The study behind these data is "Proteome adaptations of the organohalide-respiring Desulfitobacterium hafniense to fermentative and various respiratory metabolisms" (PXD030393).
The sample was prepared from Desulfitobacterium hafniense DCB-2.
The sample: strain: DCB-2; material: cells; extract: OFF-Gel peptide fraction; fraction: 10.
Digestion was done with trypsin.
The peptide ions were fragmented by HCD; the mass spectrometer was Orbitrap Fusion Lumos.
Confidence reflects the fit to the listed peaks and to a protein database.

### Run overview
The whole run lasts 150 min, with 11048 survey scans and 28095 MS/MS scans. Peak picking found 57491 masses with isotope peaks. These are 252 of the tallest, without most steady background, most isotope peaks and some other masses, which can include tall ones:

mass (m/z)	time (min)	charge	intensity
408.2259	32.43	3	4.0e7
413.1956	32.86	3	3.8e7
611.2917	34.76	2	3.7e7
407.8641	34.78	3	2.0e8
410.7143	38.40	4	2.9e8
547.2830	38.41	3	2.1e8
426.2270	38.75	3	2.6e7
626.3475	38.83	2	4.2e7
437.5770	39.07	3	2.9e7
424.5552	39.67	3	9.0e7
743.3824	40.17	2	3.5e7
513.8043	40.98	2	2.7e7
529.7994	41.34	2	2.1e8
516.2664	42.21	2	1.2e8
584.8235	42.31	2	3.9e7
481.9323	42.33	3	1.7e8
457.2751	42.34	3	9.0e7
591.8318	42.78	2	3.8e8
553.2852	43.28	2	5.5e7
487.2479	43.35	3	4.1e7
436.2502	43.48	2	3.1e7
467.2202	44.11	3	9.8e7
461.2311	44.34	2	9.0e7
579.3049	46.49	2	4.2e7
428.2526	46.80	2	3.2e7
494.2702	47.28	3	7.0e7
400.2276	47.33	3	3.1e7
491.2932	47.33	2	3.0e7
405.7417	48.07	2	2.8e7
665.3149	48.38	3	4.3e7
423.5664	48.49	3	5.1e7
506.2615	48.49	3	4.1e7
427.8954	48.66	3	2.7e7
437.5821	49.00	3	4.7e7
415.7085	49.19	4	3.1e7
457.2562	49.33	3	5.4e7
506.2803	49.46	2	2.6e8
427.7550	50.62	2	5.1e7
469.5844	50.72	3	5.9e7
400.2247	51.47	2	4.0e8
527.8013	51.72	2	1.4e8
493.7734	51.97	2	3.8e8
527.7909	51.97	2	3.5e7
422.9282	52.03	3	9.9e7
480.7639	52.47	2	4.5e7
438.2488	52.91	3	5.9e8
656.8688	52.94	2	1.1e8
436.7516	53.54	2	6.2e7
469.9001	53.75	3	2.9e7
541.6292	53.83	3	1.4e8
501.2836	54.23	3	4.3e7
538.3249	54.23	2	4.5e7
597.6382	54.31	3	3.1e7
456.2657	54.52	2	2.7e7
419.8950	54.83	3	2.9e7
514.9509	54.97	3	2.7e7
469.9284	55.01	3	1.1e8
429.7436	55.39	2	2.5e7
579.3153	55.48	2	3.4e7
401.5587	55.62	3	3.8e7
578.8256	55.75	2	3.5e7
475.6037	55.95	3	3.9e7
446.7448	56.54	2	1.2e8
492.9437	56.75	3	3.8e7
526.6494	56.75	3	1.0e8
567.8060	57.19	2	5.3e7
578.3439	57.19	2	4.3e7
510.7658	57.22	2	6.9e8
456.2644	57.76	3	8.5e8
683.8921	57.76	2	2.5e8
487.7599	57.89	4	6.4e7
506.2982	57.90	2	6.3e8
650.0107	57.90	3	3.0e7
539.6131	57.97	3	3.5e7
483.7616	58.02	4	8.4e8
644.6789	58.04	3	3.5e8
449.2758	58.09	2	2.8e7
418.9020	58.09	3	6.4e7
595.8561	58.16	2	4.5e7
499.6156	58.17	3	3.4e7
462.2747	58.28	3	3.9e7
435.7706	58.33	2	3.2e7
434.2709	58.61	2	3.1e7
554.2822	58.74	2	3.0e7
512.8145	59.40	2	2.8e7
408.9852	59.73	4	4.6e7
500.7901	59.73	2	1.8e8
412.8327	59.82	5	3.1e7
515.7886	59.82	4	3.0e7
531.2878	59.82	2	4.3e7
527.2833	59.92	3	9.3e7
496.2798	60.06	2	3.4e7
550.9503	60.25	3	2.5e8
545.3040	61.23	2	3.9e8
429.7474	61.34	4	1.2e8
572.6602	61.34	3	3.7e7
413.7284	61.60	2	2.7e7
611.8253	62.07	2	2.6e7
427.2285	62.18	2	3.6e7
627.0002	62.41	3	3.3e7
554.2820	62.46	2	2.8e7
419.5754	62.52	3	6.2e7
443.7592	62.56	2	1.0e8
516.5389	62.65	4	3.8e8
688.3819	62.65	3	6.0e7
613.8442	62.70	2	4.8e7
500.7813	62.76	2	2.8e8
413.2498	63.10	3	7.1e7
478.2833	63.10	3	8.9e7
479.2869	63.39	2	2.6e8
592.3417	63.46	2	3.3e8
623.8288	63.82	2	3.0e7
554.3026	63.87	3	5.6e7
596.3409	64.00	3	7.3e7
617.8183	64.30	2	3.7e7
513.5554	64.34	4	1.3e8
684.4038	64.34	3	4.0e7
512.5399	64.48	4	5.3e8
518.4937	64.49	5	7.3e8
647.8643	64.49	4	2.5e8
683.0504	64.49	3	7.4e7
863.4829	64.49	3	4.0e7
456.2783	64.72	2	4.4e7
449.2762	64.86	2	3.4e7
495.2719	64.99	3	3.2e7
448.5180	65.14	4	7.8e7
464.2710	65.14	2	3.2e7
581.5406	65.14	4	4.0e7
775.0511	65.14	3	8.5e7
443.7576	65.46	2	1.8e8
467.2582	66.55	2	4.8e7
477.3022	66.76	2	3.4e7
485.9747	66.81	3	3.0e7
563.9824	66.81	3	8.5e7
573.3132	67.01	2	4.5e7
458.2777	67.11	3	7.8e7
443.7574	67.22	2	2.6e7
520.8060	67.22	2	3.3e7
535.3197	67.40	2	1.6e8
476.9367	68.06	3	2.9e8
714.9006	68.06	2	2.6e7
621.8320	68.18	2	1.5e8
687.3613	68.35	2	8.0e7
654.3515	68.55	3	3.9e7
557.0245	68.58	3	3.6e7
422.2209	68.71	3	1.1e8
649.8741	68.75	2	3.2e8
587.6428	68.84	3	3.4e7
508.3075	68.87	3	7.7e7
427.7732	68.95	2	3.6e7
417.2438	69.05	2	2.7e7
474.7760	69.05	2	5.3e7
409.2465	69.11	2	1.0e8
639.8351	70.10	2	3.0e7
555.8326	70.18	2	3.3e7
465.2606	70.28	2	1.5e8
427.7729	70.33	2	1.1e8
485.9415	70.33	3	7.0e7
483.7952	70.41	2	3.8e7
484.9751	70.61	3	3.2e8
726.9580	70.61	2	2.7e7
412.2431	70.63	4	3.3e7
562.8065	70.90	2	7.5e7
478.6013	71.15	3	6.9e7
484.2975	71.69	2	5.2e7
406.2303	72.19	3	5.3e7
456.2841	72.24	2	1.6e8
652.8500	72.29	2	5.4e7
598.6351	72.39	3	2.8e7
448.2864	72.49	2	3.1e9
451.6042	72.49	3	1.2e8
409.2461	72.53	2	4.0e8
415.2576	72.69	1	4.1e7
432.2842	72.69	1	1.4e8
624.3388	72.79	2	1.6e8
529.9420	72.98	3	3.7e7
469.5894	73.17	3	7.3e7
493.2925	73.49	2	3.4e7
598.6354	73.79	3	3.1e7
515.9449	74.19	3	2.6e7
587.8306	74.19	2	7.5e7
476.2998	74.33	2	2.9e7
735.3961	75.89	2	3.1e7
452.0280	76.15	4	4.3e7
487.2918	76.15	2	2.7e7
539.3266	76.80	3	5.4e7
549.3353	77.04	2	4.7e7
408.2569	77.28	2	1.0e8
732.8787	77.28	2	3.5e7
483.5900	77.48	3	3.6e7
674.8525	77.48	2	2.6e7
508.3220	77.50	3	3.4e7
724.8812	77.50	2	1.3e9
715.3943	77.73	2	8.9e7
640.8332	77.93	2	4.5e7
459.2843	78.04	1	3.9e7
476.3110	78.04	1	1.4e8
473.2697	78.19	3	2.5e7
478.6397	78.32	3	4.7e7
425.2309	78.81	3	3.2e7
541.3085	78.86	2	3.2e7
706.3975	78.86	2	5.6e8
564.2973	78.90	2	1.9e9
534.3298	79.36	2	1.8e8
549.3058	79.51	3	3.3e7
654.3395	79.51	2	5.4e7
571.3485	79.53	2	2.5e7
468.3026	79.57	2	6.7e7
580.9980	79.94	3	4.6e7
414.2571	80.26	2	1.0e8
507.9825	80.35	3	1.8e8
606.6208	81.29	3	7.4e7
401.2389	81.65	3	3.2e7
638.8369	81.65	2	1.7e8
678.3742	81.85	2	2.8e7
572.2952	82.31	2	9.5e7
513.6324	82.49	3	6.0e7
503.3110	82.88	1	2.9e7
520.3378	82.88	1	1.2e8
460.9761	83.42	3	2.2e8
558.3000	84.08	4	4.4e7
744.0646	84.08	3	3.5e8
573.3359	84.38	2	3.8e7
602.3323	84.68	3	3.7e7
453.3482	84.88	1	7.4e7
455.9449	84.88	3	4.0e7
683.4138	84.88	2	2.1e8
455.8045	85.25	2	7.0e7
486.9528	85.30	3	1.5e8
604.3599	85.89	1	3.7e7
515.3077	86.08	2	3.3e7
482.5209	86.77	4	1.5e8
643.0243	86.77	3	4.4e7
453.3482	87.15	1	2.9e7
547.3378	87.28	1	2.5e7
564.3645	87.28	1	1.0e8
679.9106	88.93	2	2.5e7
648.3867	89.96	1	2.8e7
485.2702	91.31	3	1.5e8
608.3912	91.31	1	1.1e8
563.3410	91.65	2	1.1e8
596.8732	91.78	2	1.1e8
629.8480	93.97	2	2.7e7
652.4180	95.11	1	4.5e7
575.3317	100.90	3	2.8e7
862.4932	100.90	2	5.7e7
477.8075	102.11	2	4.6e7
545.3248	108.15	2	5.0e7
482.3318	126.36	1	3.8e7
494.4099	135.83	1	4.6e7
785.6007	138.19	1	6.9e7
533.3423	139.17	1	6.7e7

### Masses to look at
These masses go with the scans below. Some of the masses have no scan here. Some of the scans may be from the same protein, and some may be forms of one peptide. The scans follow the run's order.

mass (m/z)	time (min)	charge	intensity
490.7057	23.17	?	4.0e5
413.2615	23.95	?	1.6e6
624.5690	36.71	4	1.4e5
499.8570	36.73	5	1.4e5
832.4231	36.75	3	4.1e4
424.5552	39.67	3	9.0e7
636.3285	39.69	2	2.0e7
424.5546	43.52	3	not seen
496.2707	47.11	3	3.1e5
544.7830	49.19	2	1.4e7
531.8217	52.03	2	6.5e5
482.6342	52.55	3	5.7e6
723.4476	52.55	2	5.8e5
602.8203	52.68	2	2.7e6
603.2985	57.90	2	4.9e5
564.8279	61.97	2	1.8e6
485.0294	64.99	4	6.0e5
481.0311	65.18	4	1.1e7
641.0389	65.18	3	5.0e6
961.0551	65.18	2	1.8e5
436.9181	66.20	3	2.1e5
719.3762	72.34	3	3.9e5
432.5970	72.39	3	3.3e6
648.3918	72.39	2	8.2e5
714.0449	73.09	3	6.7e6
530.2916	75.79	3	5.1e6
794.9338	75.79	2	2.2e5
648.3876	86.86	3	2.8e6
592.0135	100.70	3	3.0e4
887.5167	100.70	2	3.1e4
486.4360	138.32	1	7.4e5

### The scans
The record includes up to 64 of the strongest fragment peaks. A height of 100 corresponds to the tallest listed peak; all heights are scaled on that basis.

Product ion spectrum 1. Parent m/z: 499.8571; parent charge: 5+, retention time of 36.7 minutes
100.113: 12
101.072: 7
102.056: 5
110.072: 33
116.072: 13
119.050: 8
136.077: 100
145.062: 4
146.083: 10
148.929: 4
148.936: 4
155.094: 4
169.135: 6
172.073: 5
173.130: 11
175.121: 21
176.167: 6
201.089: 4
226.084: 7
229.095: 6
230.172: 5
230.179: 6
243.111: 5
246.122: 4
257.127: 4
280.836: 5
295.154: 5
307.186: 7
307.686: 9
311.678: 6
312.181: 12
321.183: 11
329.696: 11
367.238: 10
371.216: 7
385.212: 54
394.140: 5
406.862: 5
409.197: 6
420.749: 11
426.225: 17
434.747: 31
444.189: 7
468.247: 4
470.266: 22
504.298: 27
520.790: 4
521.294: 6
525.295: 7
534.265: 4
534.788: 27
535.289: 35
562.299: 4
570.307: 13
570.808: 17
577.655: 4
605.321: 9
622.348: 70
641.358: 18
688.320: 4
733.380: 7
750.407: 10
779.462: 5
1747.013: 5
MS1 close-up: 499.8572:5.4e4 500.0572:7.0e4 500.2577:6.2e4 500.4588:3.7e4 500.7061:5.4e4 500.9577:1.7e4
First choice: [+229.1629]-HHHQVAEAYSGGNQQPVNHR - 0.99
Source protein: Flagellar protein FliT (Dhaf_4162, B8FTS8)
Assignments:
101.07	immonium Q
102.06	immonium E
110.07	immonium H
136.08	immonium Y
145.06	int SG
172.07	int GN
175.12	y1+
201.09	int AE
229.10	int GGN
230.17	cleaved tag
243.11	int NQ
257.13	int QQ
295.15	y2-NH3+
311.68	y5++
312.18	y2+
321.18	b3++
367.24	b1+
385.21	b4++
409.20	y3-NH3+
426.23	y3+
434.75	b5++
470.27	b6++
504.30	b2+
525.30	y4+
534.79	b7++
535.29	b7++ isotope
570.31	b8++
570.81	b8++ isotope
605.32	y5-NH3+
622.35	y5+
641.36	b3+
733.38	y6-NH3+
750.41	y6+

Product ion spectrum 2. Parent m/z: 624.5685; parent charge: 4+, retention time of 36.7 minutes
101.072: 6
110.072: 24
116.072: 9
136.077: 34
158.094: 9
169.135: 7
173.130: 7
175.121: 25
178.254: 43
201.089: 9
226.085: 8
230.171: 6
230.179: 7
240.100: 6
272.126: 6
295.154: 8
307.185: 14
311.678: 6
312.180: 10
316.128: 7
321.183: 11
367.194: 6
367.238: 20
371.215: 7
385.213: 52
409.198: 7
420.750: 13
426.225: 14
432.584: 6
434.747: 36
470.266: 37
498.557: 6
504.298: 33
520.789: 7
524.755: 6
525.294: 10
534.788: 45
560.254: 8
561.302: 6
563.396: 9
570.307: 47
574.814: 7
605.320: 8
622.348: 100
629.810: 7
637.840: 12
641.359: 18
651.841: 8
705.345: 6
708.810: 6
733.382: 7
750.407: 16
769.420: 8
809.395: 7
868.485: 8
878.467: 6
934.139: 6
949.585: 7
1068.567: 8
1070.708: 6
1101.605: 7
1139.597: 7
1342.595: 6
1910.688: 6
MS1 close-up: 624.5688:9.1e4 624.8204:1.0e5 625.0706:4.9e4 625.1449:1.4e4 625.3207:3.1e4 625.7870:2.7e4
The same neutral mass as scan 1, in a different charge state and at about the same time. The peaks in common include scan 1's b8++, y1+, y2+, y3+, y4+, y5+, y5++ and y6+.
First choice: [+229.1629]-HHHQVAEAYSGGNQQPVNHR - 0.99
Source protein: Flagellar protein FliT (Dhaf_4162, B8FTS8)
Assignments:
101.07	immonium Q
110.07	immonium H
136.08	immonium Y
158.09	y1-NH3+
175.12	y1+
201.09	int AE
230.17	cleaved tag
272.13	int AEA
295.15	y2-NH3+
311.68	y5++
312.18	y2+
316.13	int SGGN
321.18	b3++
367.19	y6-NH3++
367.24	b1+
385.21	b4++
409.20	y3-NH3+
426.23	y3+
434.75	b5++
470.27	b6++
504.30	b2+
525.29	y4+
534.79	b7++
561.30	b8-H2O++
570.31	b8++
605.32	y5-NH3+
622.35	y5+
641.36	b3+
651.84	b9++
705.35	y13-H2O++
733.38	y6-NH3+
750.41	y6+
769.42	b4+
809.40	b13++
868.49	b5+
878.47	y7+
1068.57	b7+
1139.60	b8+

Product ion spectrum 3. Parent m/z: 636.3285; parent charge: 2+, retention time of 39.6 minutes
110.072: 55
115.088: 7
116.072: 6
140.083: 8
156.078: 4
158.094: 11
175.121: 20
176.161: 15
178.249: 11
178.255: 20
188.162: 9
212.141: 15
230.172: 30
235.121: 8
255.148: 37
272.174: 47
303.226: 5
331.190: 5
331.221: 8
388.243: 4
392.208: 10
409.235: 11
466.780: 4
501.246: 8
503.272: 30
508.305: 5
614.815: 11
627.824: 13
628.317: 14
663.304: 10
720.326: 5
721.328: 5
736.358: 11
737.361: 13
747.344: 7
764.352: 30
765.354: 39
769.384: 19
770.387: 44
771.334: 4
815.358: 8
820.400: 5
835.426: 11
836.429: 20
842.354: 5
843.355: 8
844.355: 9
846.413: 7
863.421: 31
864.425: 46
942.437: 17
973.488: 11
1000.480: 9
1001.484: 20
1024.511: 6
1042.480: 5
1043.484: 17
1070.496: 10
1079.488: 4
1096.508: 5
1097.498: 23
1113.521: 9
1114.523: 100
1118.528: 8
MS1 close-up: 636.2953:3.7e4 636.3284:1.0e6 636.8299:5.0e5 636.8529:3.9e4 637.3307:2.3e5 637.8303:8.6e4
First choice: [+229.1629]-TGDC[+57.0215]TVHPR - 0.99
Source protein: Reductive dehalogenase (Dhaf_0713, B8FVZ1)
Assignments:
110.07	immonium H
158.09	y1-NH3+
175.12	y1+
230.17	cleaved tag
255.15	y2-NH3+
272.17	y2+
303.23	a1+
331.22	b1+
388.24	b2+
392.21	y3-NH3+
409.24	y3+
503.27	b3+
508.31	y4+
663.30	b4+
736.36	a5+
764.35	b5+
769.38	y6+
835.43	a6+
863.42	b6+
1000.48	b7+

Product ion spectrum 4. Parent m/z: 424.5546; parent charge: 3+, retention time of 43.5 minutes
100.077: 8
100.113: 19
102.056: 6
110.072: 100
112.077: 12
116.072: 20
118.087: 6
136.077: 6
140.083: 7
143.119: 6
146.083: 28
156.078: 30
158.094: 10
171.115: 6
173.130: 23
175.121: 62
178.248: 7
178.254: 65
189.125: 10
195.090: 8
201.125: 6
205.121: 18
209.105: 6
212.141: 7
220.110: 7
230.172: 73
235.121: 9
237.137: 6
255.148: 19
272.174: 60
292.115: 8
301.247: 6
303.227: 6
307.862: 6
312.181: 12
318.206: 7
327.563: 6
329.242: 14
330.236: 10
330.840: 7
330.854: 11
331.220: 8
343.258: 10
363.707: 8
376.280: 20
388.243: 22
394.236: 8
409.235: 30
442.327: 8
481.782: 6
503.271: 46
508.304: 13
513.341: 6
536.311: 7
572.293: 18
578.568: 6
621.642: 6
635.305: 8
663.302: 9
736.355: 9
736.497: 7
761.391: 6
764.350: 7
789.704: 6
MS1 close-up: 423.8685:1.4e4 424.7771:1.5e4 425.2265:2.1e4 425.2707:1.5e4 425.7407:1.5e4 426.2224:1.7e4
The same neutral mass as scan 3, in a different charge state, but 4 min later. Shared peaks include that scan's b2+, b3+, b4+, b5+, y1+, y2+, y3+ and y4+.
First choice: [+229.1629]-TGDC[+57.0215]TVHPR - 0.99
Source protein: Reductive dehalogenase (Dhaf_0713, B8FVZ1)
Assignments:
110.07	immonium H
158.09	y1-NH3+
173.13	int TV-CO
175.12	y1+
201.13	int TV
205.12	y3++
230.17	cleaved tag
235.12	int HP
237.14	int VH
255.15	y2-NH3+
272.17	y2+
303.23	a1+
331.22	b1+
388.24	b2+
409.24	y3+
503.27	b3+
508.30	y4+
635.31	a4+
663.30	b4+
736.36	a5+
764.35	b5+

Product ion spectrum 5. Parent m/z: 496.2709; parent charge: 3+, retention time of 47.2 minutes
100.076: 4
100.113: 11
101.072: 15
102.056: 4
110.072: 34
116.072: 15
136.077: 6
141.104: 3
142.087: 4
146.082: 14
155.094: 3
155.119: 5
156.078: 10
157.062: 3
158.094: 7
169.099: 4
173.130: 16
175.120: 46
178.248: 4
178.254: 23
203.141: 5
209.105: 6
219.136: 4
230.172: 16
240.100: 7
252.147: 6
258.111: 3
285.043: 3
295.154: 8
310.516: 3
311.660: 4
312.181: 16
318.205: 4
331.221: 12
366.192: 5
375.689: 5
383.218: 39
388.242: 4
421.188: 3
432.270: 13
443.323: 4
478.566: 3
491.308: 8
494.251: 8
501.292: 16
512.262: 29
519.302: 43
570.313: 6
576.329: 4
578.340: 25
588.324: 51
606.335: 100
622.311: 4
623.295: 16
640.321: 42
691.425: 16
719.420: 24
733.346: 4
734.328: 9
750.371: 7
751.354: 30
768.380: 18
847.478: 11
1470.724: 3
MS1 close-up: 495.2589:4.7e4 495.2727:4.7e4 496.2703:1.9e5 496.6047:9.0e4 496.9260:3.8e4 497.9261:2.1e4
First choice: [+229.1629]-TTSSLQQEAHR - 0.99
Source protein: DNA topoisomerase 1 (topA, B8FRH3)
Assignments:
101.07	immonium Q
102.06	immonium E
110.07	immonium H
158.09	y1-NH3+
175.12	y1+
209.11	int AH
230.17	cleaved tag
240.10	int QE-H2O
258.11	int QE
295.15	y2-NH3+
311.66	y5-H2O++
312.18	y2+
331.22	b1+
366.19	y3-NH3+
375.69	y6-H2O++
383.22	y3+
432.27	b2+
491.31	a3+
494.25	y4-H2O+
501.29	b3-H2O+
512.26	y4+
519.30	b3+
578.34	a4+
588.32	b4-H2O+
606.34	b4+
622.31	y5-H2O+
623.30	y5-NH3+
640.32	y5+
691.43	a5+
719.42	b5+
750.37	y6-H2O+
751.35	y6-NH3+
768.38	y6+
847.48	b6+

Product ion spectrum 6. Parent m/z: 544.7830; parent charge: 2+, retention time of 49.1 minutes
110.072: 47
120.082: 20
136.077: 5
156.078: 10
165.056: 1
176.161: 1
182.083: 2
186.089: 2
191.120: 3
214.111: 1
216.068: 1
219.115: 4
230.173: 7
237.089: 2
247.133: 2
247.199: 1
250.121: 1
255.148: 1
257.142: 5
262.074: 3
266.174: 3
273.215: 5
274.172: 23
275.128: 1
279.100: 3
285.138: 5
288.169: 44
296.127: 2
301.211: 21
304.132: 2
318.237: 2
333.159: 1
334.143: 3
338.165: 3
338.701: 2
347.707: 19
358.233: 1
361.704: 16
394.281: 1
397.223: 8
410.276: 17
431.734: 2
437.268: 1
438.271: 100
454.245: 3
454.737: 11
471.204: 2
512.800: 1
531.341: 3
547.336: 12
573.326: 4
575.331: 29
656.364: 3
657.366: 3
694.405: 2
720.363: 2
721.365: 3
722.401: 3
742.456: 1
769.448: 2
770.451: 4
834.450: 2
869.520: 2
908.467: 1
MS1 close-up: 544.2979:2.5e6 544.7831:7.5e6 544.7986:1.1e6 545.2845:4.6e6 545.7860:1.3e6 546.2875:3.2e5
First choice: [+229.1629]-AHHFANY - 0.95
Source protein: Reductive dehalogenase (Dhaf_0713, B8FVZ1)
Assignments:
110.07	immonium H
120.08	immonium F
136.08	immonium Y
182.08	y1+
186.09	int AN
191.12	int FA-CO
219.12	int FA
230.17	cleaved tag
247.13	int HH-CO
257.14	int HF-CO
273.22	a1+
275.13	int HH
279.10	y2-NH3+
285.14	int HF
296.13	y2+
301.21	b1+
333.16	int FAN
361.70	b4++
397.22	b5++
410.28	a2+
438.27	b2+
454.25	b6++
547.34	a3+
575.33	b3+
694.41	a4+
722.40	b4+

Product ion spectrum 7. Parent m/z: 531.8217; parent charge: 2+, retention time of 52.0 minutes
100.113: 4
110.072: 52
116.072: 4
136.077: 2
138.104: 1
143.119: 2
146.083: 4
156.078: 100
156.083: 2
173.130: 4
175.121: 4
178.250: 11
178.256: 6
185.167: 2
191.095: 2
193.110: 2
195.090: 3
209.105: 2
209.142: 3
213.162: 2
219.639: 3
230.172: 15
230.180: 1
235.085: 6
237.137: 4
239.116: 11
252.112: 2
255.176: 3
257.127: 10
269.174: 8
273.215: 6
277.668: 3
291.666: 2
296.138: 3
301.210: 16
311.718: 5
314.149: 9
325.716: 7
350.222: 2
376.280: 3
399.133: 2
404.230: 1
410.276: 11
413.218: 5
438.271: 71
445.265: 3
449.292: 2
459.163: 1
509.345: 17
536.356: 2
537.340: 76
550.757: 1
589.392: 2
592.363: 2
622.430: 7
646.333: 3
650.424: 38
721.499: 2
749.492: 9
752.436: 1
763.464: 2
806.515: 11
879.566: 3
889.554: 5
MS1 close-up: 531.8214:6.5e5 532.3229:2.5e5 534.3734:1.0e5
First choice: [+229.1629]-AHVIVGTH - 0.99
Source protein: ATP-dependent DNA helicase RecG (Dhaf_3834, B8FS62)
Assignments:
110.07	immonium H
156.08	y1+
185.17	int VI-CO
209.14	int HV-CO
213.16	int VI
230.17	cleaved tag
237.14	int HV
239.12	y2-H2O+
257.13	y2+
273.22	a1+
296.14	y3-H2O+
301.21	b1+
314.15	y3+
325.72	b4++
350.22	int HVI
410.28	a2+
413.22	y4+
438.27	b2+
449.29	int HVIV
509.35	a3+
537.34	b3+
622.43	a4+
650.42	b4+
721.50	a5+
749.49	b5+
806.52	b6+
889.55	b7-H2O+

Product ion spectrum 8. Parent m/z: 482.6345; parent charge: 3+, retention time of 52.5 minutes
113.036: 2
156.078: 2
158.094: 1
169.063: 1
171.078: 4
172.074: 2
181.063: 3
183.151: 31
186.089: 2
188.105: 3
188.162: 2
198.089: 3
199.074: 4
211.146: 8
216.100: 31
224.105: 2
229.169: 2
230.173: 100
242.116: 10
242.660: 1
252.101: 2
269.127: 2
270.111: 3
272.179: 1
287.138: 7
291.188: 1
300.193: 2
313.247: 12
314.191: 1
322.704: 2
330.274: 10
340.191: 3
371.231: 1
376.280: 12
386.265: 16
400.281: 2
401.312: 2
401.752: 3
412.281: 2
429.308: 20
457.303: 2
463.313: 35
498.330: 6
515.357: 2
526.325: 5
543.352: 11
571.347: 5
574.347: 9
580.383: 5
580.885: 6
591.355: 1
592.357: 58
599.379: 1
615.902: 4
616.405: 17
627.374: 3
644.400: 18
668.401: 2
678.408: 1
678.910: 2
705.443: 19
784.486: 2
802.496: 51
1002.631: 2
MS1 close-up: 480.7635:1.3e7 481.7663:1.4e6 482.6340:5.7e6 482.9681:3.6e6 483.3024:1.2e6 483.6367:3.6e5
First choice: TNAK[+229.1629]PIESK[+229.1629] - 0.99
Source protein: Chaperonin GroEL (groEL, B8FNT7)
Assignments:
158.09	int NA-CO
183.15	int PI-CO
186.09	int NA
188.11	a2+
198.09	b2-H2O+
199.07	b2-NH3+
211.15	int PI
216.10	b2+
230.17	cleaved tag
269.13	b3-H2O+
270.11	b3-NH3+
287.14	b3+
314.19	b4-NH3++
322.70	b4++
340.19	int PIE
371.23	b5++
376.28	y1+
401.31	int AK[+229.1629]-CO
401.75	y5++
429.31	int AK[+229.1629]
463.31	y2+
543.35	int NAK[+229.1629]
574.35	y3-H2O+
580.38	y6++
580.89	y6++ isotope
592.36	y3+
615.90	y7++
616.41	a4+
627.37	b4-NH3+
644.40	b4+
705.44	y4+
784.49	y5-H2O+
802.50	y5+

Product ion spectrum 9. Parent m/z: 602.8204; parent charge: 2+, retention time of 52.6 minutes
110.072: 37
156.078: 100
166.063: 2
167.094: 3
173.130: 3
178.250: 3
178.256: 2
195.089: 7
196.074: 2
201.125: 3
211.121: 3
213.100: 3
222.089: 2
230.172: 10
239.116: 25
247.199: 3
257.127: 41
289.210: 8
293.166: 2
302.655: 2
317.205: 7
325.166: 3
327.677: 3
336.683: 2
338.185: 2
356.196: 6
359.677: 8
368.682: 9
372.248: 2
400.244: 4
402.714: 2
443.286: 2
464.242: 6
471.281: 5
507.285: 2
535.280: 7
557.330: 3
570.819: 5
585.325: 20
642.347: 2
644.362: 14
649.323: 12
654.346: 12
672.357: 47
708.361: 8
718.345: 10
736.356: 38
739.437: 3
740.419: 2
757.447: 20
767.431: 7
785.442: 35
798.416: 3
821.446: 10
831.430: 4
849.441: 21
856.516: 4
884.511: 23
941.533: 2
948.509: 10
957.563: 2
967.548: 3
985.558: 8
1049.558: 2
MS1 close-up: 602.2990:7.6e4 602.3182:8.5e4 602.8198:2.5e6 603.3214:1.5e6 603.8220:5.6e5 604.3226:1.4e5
First choice: [+229.1629]-SM[+15.9949]ANSIVTH - 0.99
Source protein: Glutamyl-tRNA reductase (hemA, B8G2M3)
Assignments:
110.07	immonium H
156.08	y1+
173.13	int SI-CO
201.13	int SI
230.17	cleaved tag
239.12	y2-H2O+
257.13	y2+
289.21	a1+
317.21	b1+
338.19	y3-H2O+
356.20	y3+
400.24	b2-CH4SO+
464.24	b2+
471.28	b3-CH4SO+
507.29	a3+
535.28	b3+
570.82	precursor-CH4SO++
585.33	b4-CH4SO+
649.32	b4+
672.36	b5-CH4SO+
708.36	a5+
718.35	b5-H2O+
736.36	b5+
785.44	b6-CH4SO+
821.45	a6+
831.43	b6-H2O+
849.44	b6+
884.51	b7-CH4SO+
948.51	b7+
985.56	b8-CH4SO+
1049.56	b8+

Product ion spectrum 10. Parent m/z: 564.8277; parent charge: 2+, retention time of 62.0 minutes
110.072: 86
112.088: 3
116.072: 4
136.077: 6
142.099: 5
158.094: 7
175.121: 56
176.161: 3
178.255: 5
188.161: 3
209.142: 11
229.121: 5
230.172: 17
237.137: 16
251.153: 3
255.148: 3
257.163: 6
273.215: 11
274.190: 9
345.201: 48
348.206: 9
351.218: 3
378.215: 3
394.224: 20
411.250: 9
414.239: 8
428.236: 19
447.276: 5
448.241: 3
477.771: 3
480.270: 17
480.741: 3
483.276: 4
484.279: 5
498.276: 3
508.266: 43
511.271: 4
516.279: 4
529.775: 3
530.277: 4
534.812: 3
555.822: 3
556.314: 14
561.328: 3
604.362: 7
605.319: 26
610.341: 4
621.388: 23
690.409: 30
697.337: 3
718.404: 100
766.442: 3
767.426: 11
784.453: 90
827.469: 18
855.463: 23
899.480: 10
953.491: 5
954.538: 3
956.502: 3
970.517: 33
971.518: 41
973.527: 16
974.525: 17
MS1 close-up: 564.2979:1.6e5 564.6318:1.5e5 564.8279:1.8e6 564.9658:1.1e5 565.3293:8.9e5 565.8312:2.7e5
First choice: [+229.1629]-DYPLHVR - 0.99
Source protein: GTP 3',8-cyclase (moaA, B8FNT1)
Assignments:
110.07	immonium H
112.09	immonium R-NH3
136.08	immonium Y
158.09	y1-NH3+
175.12	y1+
209.14	int HV-CO
230.17	cleaved tag
237.14	int HV
251.15	int LH
257.16	y2-NH3+
274.19	y2+
345.20	b1+
348.21	int PLH
394.22	y3-NH3+
411.25	y3+
428.24	b5++
447.28	int PLHV
477.77	b6++
480.27	a2+
508.27	b2+
511.27	int YPLH
555.82	precursor-H2O++
556.31	precursor-NH3++
604.36	y5-NH3+
605.32	b3+
621.39	y5+
690.41	a4+
718.40	b4+
767.43	y6-NH3+
784.45	y6+
827.47	a5+
855.46	b5+
954.54	b6+

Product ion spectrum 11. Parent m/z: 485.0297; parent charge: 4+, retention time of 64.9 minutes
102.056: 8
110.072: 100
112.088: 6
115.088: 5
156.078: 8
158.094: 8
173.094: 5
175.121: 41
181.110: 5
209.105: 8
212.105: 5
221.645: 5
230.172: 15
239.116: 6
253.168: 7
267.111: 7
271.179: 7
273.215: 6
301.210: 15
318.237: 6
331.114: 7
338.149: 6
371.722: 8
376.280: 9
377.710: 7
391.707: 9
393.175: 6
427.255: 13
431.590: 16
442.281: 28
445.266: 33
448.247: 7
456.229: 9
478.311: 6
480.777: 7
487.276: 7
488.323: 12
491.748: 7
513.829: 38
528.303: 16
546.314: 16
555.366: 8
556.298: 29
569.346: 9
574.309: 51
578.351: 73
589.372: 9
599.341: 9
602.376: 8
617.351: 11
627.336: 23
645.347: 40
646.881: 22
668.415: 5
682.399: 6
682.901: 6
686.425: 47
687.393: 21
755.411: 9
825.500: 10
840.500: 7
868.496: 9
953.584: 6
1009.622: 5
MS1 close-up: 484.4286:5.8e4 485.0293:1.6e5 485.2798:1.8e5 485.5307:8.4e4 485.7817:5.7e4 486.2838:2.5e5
First choice: unassigned

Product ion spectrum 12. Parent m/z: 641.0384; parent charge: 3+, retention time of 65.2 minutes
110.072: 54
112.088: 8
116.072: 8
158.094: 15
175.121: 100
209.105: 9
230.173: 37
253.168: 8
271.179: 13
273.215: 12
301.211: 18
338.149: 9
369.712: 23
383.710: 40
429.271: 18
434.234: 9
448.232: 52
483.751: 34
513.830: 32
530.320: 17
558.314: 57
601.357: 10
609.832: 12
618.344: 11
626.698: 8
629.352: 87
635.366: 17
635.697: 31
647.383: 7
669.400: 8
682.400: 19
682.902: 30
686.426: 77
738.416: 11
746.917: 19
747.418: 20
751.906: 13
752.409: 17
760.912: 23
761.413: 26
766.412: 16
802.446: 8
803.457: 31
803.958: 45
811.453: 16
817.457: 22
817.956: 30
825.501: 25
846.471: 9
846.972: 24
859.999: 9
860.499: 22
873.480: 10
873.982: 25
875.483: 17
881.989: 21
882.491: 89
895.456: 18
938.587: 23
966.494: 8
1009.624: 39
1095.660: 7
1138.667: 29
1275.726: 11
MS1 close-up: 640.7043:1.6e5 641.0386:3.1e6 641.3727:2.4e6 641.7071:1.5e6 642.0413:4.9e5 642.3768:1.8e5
First choice: [+229.1629]-AQEAHEAIRPTSILR - 0.99
Source protein: DNA topoisomerase 1 (topA, B8FRH3)
Assignments:
110.07	immonium H
112.09	immonium R-NH3
158.09	y1-NH3+
175.12	y1+
209.11	int AH
230.17	cleaved tag
271.18	y2-NH3+
273.22	a1+
301.21	b1+
338.15	int EAH
383.71	b5++
429.27	b2+
448.23	b6++
483.75	b7++
513.83	y9++
530.32	a3+
558.31	b3+
601.36	a4+
609.83	b9-NH3++
618.34	b9++
629.35	b4+
635.37	precursor-NH3+++
635.70	precursor-NH3+++ isotope
669.40	y6-NH3+
682.40	y12++
682.90	y12++ isotope
686.43	y6+
738.42	y13-NH3++
746.92	y13++
747.42	y13++ isotope
751.91	b12-H2O++
752.41	b12-H2O++ isotope
760.91	b12++
761.41	b12++ isotope
766.41	b5+
802.45	y14-NH3++
817.46	b13++
817.96	b13++ isotope
825.50	y7-NH3+
895.46	b6+
938.59	y8-NH3+
966.49	b7+
1009.62	y9-NH3+
1138.67	y10-NH3+
1275.73	y11-NH3+

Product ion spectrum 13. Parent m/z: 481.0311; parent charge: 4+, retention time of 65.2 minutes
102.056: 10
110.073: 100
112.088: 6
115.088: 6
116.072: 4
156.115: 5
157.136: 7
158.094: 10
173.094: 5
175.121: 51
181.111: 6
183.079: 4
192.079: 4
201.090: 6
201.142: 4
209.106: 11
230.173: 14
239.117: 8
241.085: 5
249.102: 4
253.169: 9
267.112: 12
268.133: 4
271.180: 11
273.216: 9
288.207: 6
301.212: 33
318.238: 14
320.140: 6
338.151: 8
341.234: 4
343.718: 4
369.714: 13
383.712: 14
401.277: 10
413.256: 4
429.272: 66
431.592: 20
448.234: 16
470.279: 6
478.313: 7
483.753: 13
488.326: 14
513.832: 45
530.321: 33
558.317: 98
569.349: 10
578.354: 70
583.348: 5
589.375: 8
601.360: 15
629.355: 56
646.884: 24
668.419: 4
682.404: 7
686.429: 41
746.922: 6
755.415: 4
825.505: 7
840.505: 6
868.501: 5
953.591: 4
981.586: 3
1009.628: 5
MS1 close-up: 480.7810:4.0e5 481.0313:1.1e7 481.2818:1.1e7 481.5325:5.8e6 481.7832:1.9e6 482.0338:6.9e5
Same neutral mass as scan 12, in a different charge state and at about the same time. Shared peaks include scan 12's b5++, b6++, b7++, y1+, y6+, y9++, y12++ and y13++.
First choice: [+229.1629]-AQEAHEAIRPTSILR - 0.99
Source protein: DNA topoisomerase 1 (topA, B8FRH3)
Assignments:
102.06	immonium E
110.07	immonium H
112.09	immonium R-NH3
158.09	y1-NH3+
173.09	int EA-CO
175.12	y1+
181.11	int AH-CO
183.08	int EA-H2O
201.09	int EA
209.11	int AH
230.17	cleaved tag
239.12	int HE-CO
249.10	int HE-H2O
267.11	int HE
271.18	y2-NH3+
273.22	a1+
288.21	y2+
301.21	b1+
320.14	int EAH-H2O
338.15	int EAH
341.23	int AIR
343.72	y6++
383.71	b5++
401.28	a2+
413.26	y7-NH3++
429.27	b2+
431.59	y11+++
448.23	b6++
470.28	int EAIR
478.31	y8++
483.75	b7++
488.33	y4+
513.83	y9++
530.32	a3+
558.32	b3+
569.35	y10-H2O++
578.35	y10++
589.38	y5+
601.36	a4+
629.36	b4+
646.88	y11++
668.42	y6-H2O+
682.40	y12++
686.43	y6+
746.92	y13++
825.51	y7-NH3+
1009.63	y9-NH3+

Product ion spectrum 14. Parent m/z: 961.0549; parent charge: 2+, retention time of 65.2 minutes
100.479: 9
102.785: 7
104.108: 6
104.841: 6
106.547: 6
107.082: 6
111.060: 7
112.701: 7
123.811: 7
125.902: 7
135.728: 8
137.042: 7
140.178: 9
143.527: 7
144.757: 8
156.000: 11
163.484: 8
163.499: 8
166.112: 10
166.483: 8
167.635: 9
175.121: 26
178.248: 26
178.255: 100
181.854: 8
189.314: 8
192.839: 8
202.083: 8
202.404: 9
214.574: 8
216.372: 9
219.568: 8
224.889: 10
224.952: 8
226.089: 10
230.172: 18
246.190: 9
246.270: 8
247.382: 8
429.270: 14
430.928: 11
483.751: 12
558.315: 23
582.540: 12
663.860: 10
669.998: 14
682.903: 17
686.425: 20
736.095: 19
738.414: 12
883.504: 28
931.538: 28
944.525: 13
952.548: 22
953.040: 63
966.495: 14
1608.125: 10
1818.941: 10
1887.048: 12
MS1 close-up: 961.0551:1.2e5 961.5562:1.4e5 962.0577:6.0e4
Same neutral mass as scan 13, at another charge and at about the same time. The peaks in common include scan 13's b2+, b3+, b7++, y1+ and y6+.
First choice: [+229.1629]-AQEAHEAIRPTSILR - 0.90
Source protein: DNA topoisomerase 1 (topA, B8FRH3)
Assignments:
175.12	y1+
230.17	cleaved tag
429.27	b2+
483.75	b7++
558.32	b3+
686.43	y6+
738.41	y13-NH3++
952.55	precursor-NH3++
966.50	b7+

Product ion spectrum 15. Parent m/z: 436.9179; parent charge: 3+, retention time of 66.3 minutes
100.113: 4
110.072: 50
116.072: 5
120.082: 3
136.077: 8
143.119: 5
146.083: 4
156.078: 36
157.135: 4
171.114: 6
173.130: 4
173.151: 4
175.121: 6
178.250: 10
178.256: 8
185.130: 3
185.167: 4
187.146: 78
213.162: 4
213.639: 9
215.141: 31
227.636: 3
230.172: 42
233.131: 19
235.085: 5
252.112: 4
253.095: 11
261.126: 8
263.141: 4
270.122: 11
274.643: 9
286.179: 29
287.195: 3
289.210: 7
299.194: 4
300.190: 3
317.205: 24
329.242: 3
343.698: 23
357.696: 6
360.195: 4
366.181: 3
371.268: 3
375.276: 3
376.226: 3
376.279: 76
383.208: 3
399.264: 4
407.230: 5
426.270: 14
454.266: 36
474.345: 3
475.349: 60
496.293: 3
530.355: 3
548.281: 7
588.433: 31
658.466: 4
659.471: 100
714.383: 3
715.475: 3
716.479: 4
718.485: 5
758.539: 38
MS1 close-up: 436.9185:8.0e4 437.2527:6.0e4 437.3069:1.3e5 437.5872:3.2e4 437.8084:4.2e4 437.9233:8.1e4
First choice: [+229.1629]-SHPYVLLNH - 0.99
Source protein: Oligopeptidase F (Dhaf_3050, B8G012)
Assignments:
110.07	immonium H
136.08	immonium Y
156.08	y1+
227.64	b2++
230.17	cleaved tag
252.11	y2-H2O+
253.10	y2-NH3+
270.12	y2+
289.21	a1+
317.21	b1+
357.70	b4++
360.20	int PYV
366.18	y3-NH3+
376.23	int YVL
383.21	y3+
407.23	b5++
426.27	a2+
454.27	b2+
496.29	y4+
714.38	b4+

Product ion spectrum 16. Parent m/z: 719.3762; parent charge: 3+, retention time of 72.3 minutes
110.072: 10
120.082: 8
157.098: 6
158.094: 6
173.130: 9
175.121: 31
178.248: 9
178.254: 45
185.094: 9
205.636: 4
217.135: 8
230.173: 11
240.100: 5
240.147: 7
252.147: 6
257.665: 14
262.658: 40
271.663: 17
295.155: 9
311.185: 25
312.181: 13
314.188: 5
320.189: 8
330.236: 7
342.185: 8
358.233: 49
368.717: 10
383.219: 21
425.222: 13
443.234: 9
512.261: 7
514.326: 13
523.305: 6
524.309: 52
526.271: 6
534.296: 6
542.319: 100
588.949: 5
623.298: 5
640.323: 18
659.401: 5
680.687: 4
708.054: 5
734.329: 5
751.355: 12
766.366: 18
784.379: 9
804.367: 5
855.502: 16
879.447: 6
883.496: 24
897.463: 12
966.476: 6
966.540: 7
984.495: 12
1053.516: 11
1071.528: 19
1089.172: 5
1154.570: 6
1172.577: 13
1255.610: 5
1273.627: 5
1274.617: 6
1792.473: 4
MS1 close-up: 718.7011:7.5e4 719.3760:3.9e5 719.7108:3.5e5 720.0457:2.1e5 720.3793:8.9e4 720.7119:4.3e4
First choice: none found

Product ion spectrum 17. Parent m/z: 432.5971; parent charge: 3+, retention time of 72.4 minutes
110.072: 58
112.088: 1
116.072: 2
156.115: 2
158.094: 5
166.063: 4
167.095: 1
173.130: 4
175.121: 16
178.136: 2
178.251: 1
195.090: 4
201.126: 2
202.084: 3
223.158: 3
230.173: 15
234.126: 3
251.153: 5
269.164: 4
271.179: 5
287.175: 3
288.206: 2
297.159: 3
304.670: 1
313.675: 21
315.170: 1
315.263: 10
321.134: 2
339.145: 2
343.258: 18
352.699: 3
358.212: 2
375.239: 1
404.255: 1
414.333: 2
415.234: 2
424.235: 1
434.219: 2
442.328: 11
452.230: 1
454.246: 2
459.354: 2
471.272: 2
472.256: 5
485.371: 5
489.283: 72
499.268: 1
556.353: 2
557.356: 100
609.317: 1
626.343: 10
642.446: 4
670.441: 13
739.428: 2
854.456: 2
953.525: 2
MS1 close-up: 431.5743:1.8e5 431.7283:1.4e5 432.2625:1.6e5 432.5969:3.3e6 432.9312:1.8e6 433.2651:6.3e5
First choice: [+229.1629]-IVDLHGGSIR - 0.99
Source protein: histidine kinase (Dhaf_1741, B8FPX3)
Assignments:
110.07	immonium H
112.09	immonium R-NH3
158.09	y1-NH3+
167.10	int HG-CO
173.13	int SI-CO
175.12	y1+
195.09	int HG
201.13	int SI
202.08	int GGS
223.16	int LH-CO
230.17	cleaved tag
251.15	int LH
271.18	y2-NH3+
288.21	y2+
304.67	y6-H2O++
313.68	y6++
315.17	int GGSI
315.26	a1+
339.15	int HGGS
343.26	b1+
358.21	y3-NH3+
375.24	y3+
404.26	b5++
414.33	a2+
415.23	y4-NH3+
442.33	b2+
471.27	y5-H2O+
472.26	y5-NH3+
489.28	y5+
557.36	b3+
609.32	y6-NH3+
626.34	y6+
642.45	a4+
670.44	b4+
739.43	y7+
854.46	y8+
953.53	y9+

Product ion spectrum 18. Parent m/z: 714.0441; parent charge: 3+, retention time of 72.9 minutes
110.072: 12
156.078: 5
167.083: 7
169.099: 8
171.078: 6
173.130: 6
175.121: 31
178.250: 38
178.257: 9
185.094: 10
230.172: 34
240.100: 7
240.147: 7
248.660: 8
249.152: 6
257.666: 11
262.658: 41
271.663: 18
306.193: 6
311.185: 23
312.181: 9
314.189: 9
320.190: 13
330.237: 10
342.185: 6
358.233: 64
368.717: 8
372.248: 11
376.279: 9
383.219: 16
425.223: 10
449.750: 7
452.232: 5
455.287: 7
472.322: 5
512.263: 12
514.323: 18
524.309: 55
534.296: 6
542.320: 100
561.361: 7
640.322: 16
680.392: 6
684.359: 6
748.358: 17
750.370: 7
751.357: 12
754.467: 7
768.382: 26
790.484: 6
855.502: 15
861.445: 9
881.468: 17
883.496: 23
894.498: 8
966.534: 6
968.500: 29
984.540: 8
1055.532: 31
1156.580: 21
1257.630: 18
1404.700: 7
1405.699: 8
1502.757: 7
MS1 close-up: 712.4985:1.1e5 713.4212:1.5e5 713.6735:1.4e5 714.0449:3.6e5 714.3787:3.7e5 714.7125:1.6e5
Compared with scan 5, the neutral mass is about 653.32 Da heavier. Shared peaks include that scan's y1+, y2+, y3+, y4+, y5+ and y6+. Moved by the same mass: scan 5's b1+ to 984.54 (b7+ here).
First choice: [+229.1629]-QPSPPFTTSSLQQEAHR - 0.99
Source protein: DNA topoisomerase 1 (topA, B8FRH3)
Assignments:
110.07	immonium H
167.08	int PS-H2O
175.12	y1+
185.09	int PS
230.17	cleaved tag
312.18	y2+
330.24	a1+
342.19	int PPF
358.23	b1+
383.22	y3+
455.29	b2+
512.26	y4+
514.32	a3+
524.31	b3-H2O+
542.32	b3+
640.32	y5+
750.37	y6-H2O+
751.36	y6-NH3+
768.38	y6+
855.50	a6+
881.47	y7+
883.50	b6+
966.53	b7-H2O+
968.50	y8+
984.54	b7+
1055.53	y9+
1156.58	y10+
1257.63	y11+
1404.70	y12+
1405.70	y12+ isotope

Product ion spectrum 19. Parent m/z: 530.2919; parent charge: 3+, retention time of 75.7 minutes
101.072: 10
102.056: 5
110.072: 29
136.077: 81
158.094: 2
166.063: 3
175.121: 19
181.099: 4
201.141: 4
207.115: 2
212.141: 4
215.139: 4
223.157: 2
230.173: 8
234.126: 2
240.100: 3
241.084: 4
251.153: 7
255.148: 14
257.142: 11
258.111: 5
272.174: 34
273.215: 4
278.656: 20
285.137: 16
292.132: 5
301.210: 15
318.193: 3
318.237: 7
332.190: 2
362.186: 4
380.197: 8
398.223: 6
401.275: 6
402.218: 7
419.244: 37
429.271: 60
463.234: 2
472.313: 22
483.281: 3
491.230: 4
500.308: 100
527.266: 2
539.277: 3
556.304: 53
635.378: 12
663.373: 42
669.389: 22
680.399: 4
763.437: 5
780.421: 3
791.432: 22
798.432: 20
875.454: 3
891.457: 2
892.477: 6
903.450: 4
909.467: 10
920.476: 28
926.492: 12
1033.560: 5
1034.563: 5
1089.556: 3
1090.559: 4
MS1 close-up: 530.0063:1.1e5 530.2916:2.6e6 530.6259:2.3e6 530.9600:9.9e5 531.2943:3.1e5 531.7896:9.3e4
First choice: [+229.1629]-AQAYQEIHFPR - 0.99
Source protein: ATP-dependent DNA helicase RecG (Dhaf_3834, B8FS62)
Assignments:
101.07	immonium Q
102.06	immonium E
110.07	immonium H
136.08	immonium Y
158.09	y1-NH3+
175.12	y1+
223.16	int IH-CO
230.17	cleaved tag
240.10	int QE-H2O
251.15	int IH
255.15	y2-NH3+
257.14	int HF-CO
258.11	int QE
272.17	y2+
273.22	a1+
278.66	y4++
285.14	int HF
292.13	int YQ
301.21	b1+
362.19	int EIH-H2O
380.20	int EIH
398.22	int IHF
401.28	a2+
402.22	y3-NH3+
419.24	y3+
429.27	b2+
472.31	a3+
483.28	b3-NH3+
491.23	int QAYQ
500.31	b3+
527.27	int EIHF
539.28	y4-NH3+
556.30	y4+
635.38	a4+
663.37	b4+
669.39	y5+
763.44	a5+
780.42	y6-H2O+
791.43	b5+
798.43	y6+
892.48	a6+
903.45	b6-NH3+
909.47	y7-NH3+
920.48	b6+
926.49	y7+
1033.56	b7+
1034.56	b7+ isotope
1089.56	y8+
1090.56	y8+ isotope

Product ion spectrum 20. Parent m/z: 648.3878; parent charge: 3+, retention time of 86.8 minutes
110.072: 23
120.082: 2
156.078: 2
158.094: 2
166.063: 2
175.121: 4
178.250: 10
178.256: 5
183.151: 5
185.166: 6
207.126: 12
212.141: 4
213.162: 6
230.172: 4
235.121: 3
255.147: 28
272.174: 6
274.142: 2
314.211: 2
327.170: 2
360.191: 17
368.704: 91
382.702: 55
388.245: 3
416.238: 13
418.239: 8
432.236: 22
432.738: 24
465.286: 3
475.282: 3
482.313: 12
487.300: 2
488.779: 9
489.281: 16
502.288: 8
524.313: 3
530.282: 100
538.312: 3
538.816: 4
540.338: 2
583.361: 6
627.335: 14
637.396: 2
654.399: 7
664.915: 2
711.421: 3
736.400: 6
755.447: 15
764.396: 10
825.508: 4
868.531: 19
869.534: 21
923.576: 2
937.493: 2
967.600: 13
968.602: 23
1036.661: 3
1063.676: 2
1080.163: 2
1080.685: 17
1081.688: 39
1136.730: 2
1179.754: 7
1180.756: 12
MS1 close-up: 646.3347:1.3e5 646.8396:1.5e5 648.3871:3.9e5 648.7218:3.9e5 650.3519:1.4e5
First choice: [+229.1629]-GENPHVLVLTATPIPR - 0.99
Source protein: ATP-dependent DNA helicase RecG (Dhaf_3834, B8FS62)
Assignments:
110.07	immonium H
158.09	y1-NH3+
175.12	y1+
185.17	int VL-CO
207.13	int PH-CO
213.16	int VL
230.17	cleaved tag
235.12	int PH
255.15	y2-NH3+
272.17	y2+
274.14	int TAT
314.21	int VLT
382.70	b5++
388.25	a2+
416.24	b2+
432.24	b6++
432.74	b6++ isotope
465.29	y4-NH3+
482.31	y4+
488.78	b7++
502.29	a3+
530.28	b3+
538.31	b8++
538.82	b8++ isotope
583.36	y5+
627.34	b4+
654.40	y6+
736.40	a5+
755.45	y7+
764.40	b5+
868.53	y8+
869.53	y8+ isotope
967.60	y9+
1080.69	y10+
1179.75	y11+

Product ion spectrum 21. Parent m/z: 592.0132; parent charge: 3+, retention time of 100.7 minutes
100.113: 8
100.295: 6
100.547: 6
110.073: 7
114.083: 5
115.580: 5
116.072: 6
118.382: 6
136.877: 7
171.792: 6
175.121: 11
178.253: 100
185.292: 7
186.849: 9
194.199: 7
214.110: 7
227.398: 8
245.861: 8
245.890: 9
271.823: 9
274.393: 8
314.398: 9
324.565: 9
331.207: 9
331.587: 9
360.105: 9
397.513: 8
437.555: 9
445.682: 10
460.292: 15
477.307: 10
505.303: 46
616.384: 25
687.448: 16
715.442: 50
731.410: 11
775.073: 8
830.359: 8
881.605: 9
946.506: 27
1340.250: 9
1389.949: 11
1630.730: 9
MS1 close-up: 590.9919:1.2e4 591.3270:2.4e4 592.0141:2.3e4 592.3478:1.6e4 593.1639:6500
First choice: [+229.1629]-FGAPLITNDGVTIAR - 0.99
Source protein: Chaperonin GroEL (groEL, B8FNT7)
Assignments:
175.12	y1+
460.29	y4+
477.31	a3+
505.30	b3+
616.38	y6+
687.45	a5+
715.44	b5+
731.41	y7+
946.51	y9+

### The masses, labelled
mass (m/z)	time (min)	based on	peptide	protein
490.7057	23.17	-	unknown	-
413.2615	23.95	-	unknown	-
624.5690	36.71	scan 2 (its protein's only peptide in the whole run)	[+229.1629]-HHHQVAEAYSGGNQQPVNHR	Flagellar protein FliT (B8FTS8) (rests on one peptide)
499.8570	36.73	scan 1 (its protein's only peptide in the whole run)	[+229.1629]-HHHQVAEAYSGGNQQPVNHR	Flagellar protein FliT (B8FTS8) (rests on one peptide)
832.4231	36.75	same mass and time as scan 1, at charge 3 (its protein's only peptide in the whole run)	[+229.1629]-HHHQVAEAYSGGNQQPVNHR	Flagellar protein FliT (B8FTS8) (rests on one peptide)
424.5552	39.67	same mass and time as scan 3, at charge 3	[+229.1629]-TGDC[+57.0215]TVHPR	Reductive dehalogenase (B8FVZ1)
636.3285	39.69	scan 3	[+229.1629]-TGDC[+57.0215]TVHPR	Reductive dehalogenase (B8FVZ1)
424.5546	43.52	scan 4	[+229.1629]-TGDC[+57.0215]TVHPR	Reductive dehalogenase (B8FVZ1)
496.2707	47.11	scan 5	[+229.1629]-TTSSLQQEAHR	topA
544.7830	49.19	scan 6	[+229.1629]-AHHFANY	Reductive dehalogenase (B8FVZ1)
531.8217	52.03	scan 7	[+229.1629]-AHVIVGTH	ATP-dependent DNA helicase RecG (B8FS62)
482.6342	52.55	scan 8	TNAK[+229.1629]PIESK[+229.1629]	groEL
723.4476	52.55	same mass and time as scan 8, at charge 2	TNAK[+229.1629]PIESK[+229.1629]	groEL
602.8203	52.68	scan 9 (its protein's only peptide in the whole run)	[+229.1629]-SM[+15.9949]ANSIVTH	hemA (rests on one peptide)
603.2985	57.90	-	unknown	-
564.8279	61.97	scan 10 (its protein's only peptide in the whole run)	[+229.1629]-DYPLHVR	moaA (rests on one peptide)
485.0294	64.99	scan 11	unknown	-
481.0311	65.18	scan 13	[+229.1629]-AQEAHEAIRPTSILR	topA
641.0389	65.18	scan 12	[+229.1629]-AQEAHEAIRPTSILR	topA
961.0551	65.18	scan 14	[+229.1629]-AQEAHEAIRPTSILR	topA
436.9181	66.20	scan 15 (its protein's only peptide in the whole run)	[+229.1629]-SHPYVLLNH	Oligopeptidase F (B8G012) (rests on one peptide)
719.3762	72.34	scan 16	unknown	-
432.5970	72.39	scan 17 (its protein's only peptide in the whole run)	[+229.1629]-IVDLHGGSIR	histidine kinase (B8FPX3) (rests on one peptide)
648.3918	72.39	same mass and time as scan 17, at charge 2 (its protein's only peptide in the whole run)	[+229.1629]-IVDLHGGSIR	histidine kinase (B8FPX3) (rests on one peptide)
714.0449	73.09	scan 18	[+229.1629]-QPSPPFTTSSLQQEAHR	topA
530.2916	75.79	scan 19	[+229.1629]-AQAYQEIHFPR	ATP-dependent DNA helicase RecG (B8FS62)
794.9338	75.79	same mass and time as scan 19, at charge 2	[+229.1629]-AQAYQEIHFPR	ATP-dependent DNA helicase RecG (B8FS62)
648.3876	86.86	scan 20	[+229.1629]-GENPHVLVLTATPIPR	ATP-dependent DNA helicase RecG (B8FS62)
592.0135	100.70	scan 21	[+229.1629]-FGAPLITNDGVTIAR	groEL
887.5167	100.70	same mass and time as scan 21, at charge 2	[+229.1629]-FGAPLITNDGVTIAR	groEL
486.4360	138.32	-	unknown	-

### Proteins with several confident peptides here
- Scans 3, 4 and 6: 2 peptides of Reductive dehalogenase (Dhaf_0713, B8FVZ1). These scans cover residues 277-283 and 302-310 of its 458 residues.
- Scans 5, 12, 13, 14 and 18: 3 peptides of DNA topoisomerase 1 (topA, B8FRH3). These scans cover residues 249-265 and 340-354 of its 696 residues.
- Scans 7, 19 and 20: 3 peptides of ATP-dependent DNA helicase RecG (Dhaf_3834, B8FS62). These scans cover residues 322-332, 492-499 and 534-549 of its 805 residues.
- Scans 8 and 21: 2 peptides of Chaperonin GroEL (groEL, B8FNT7). These scans cover residues 43-57 and 132-140 of its 544 residues.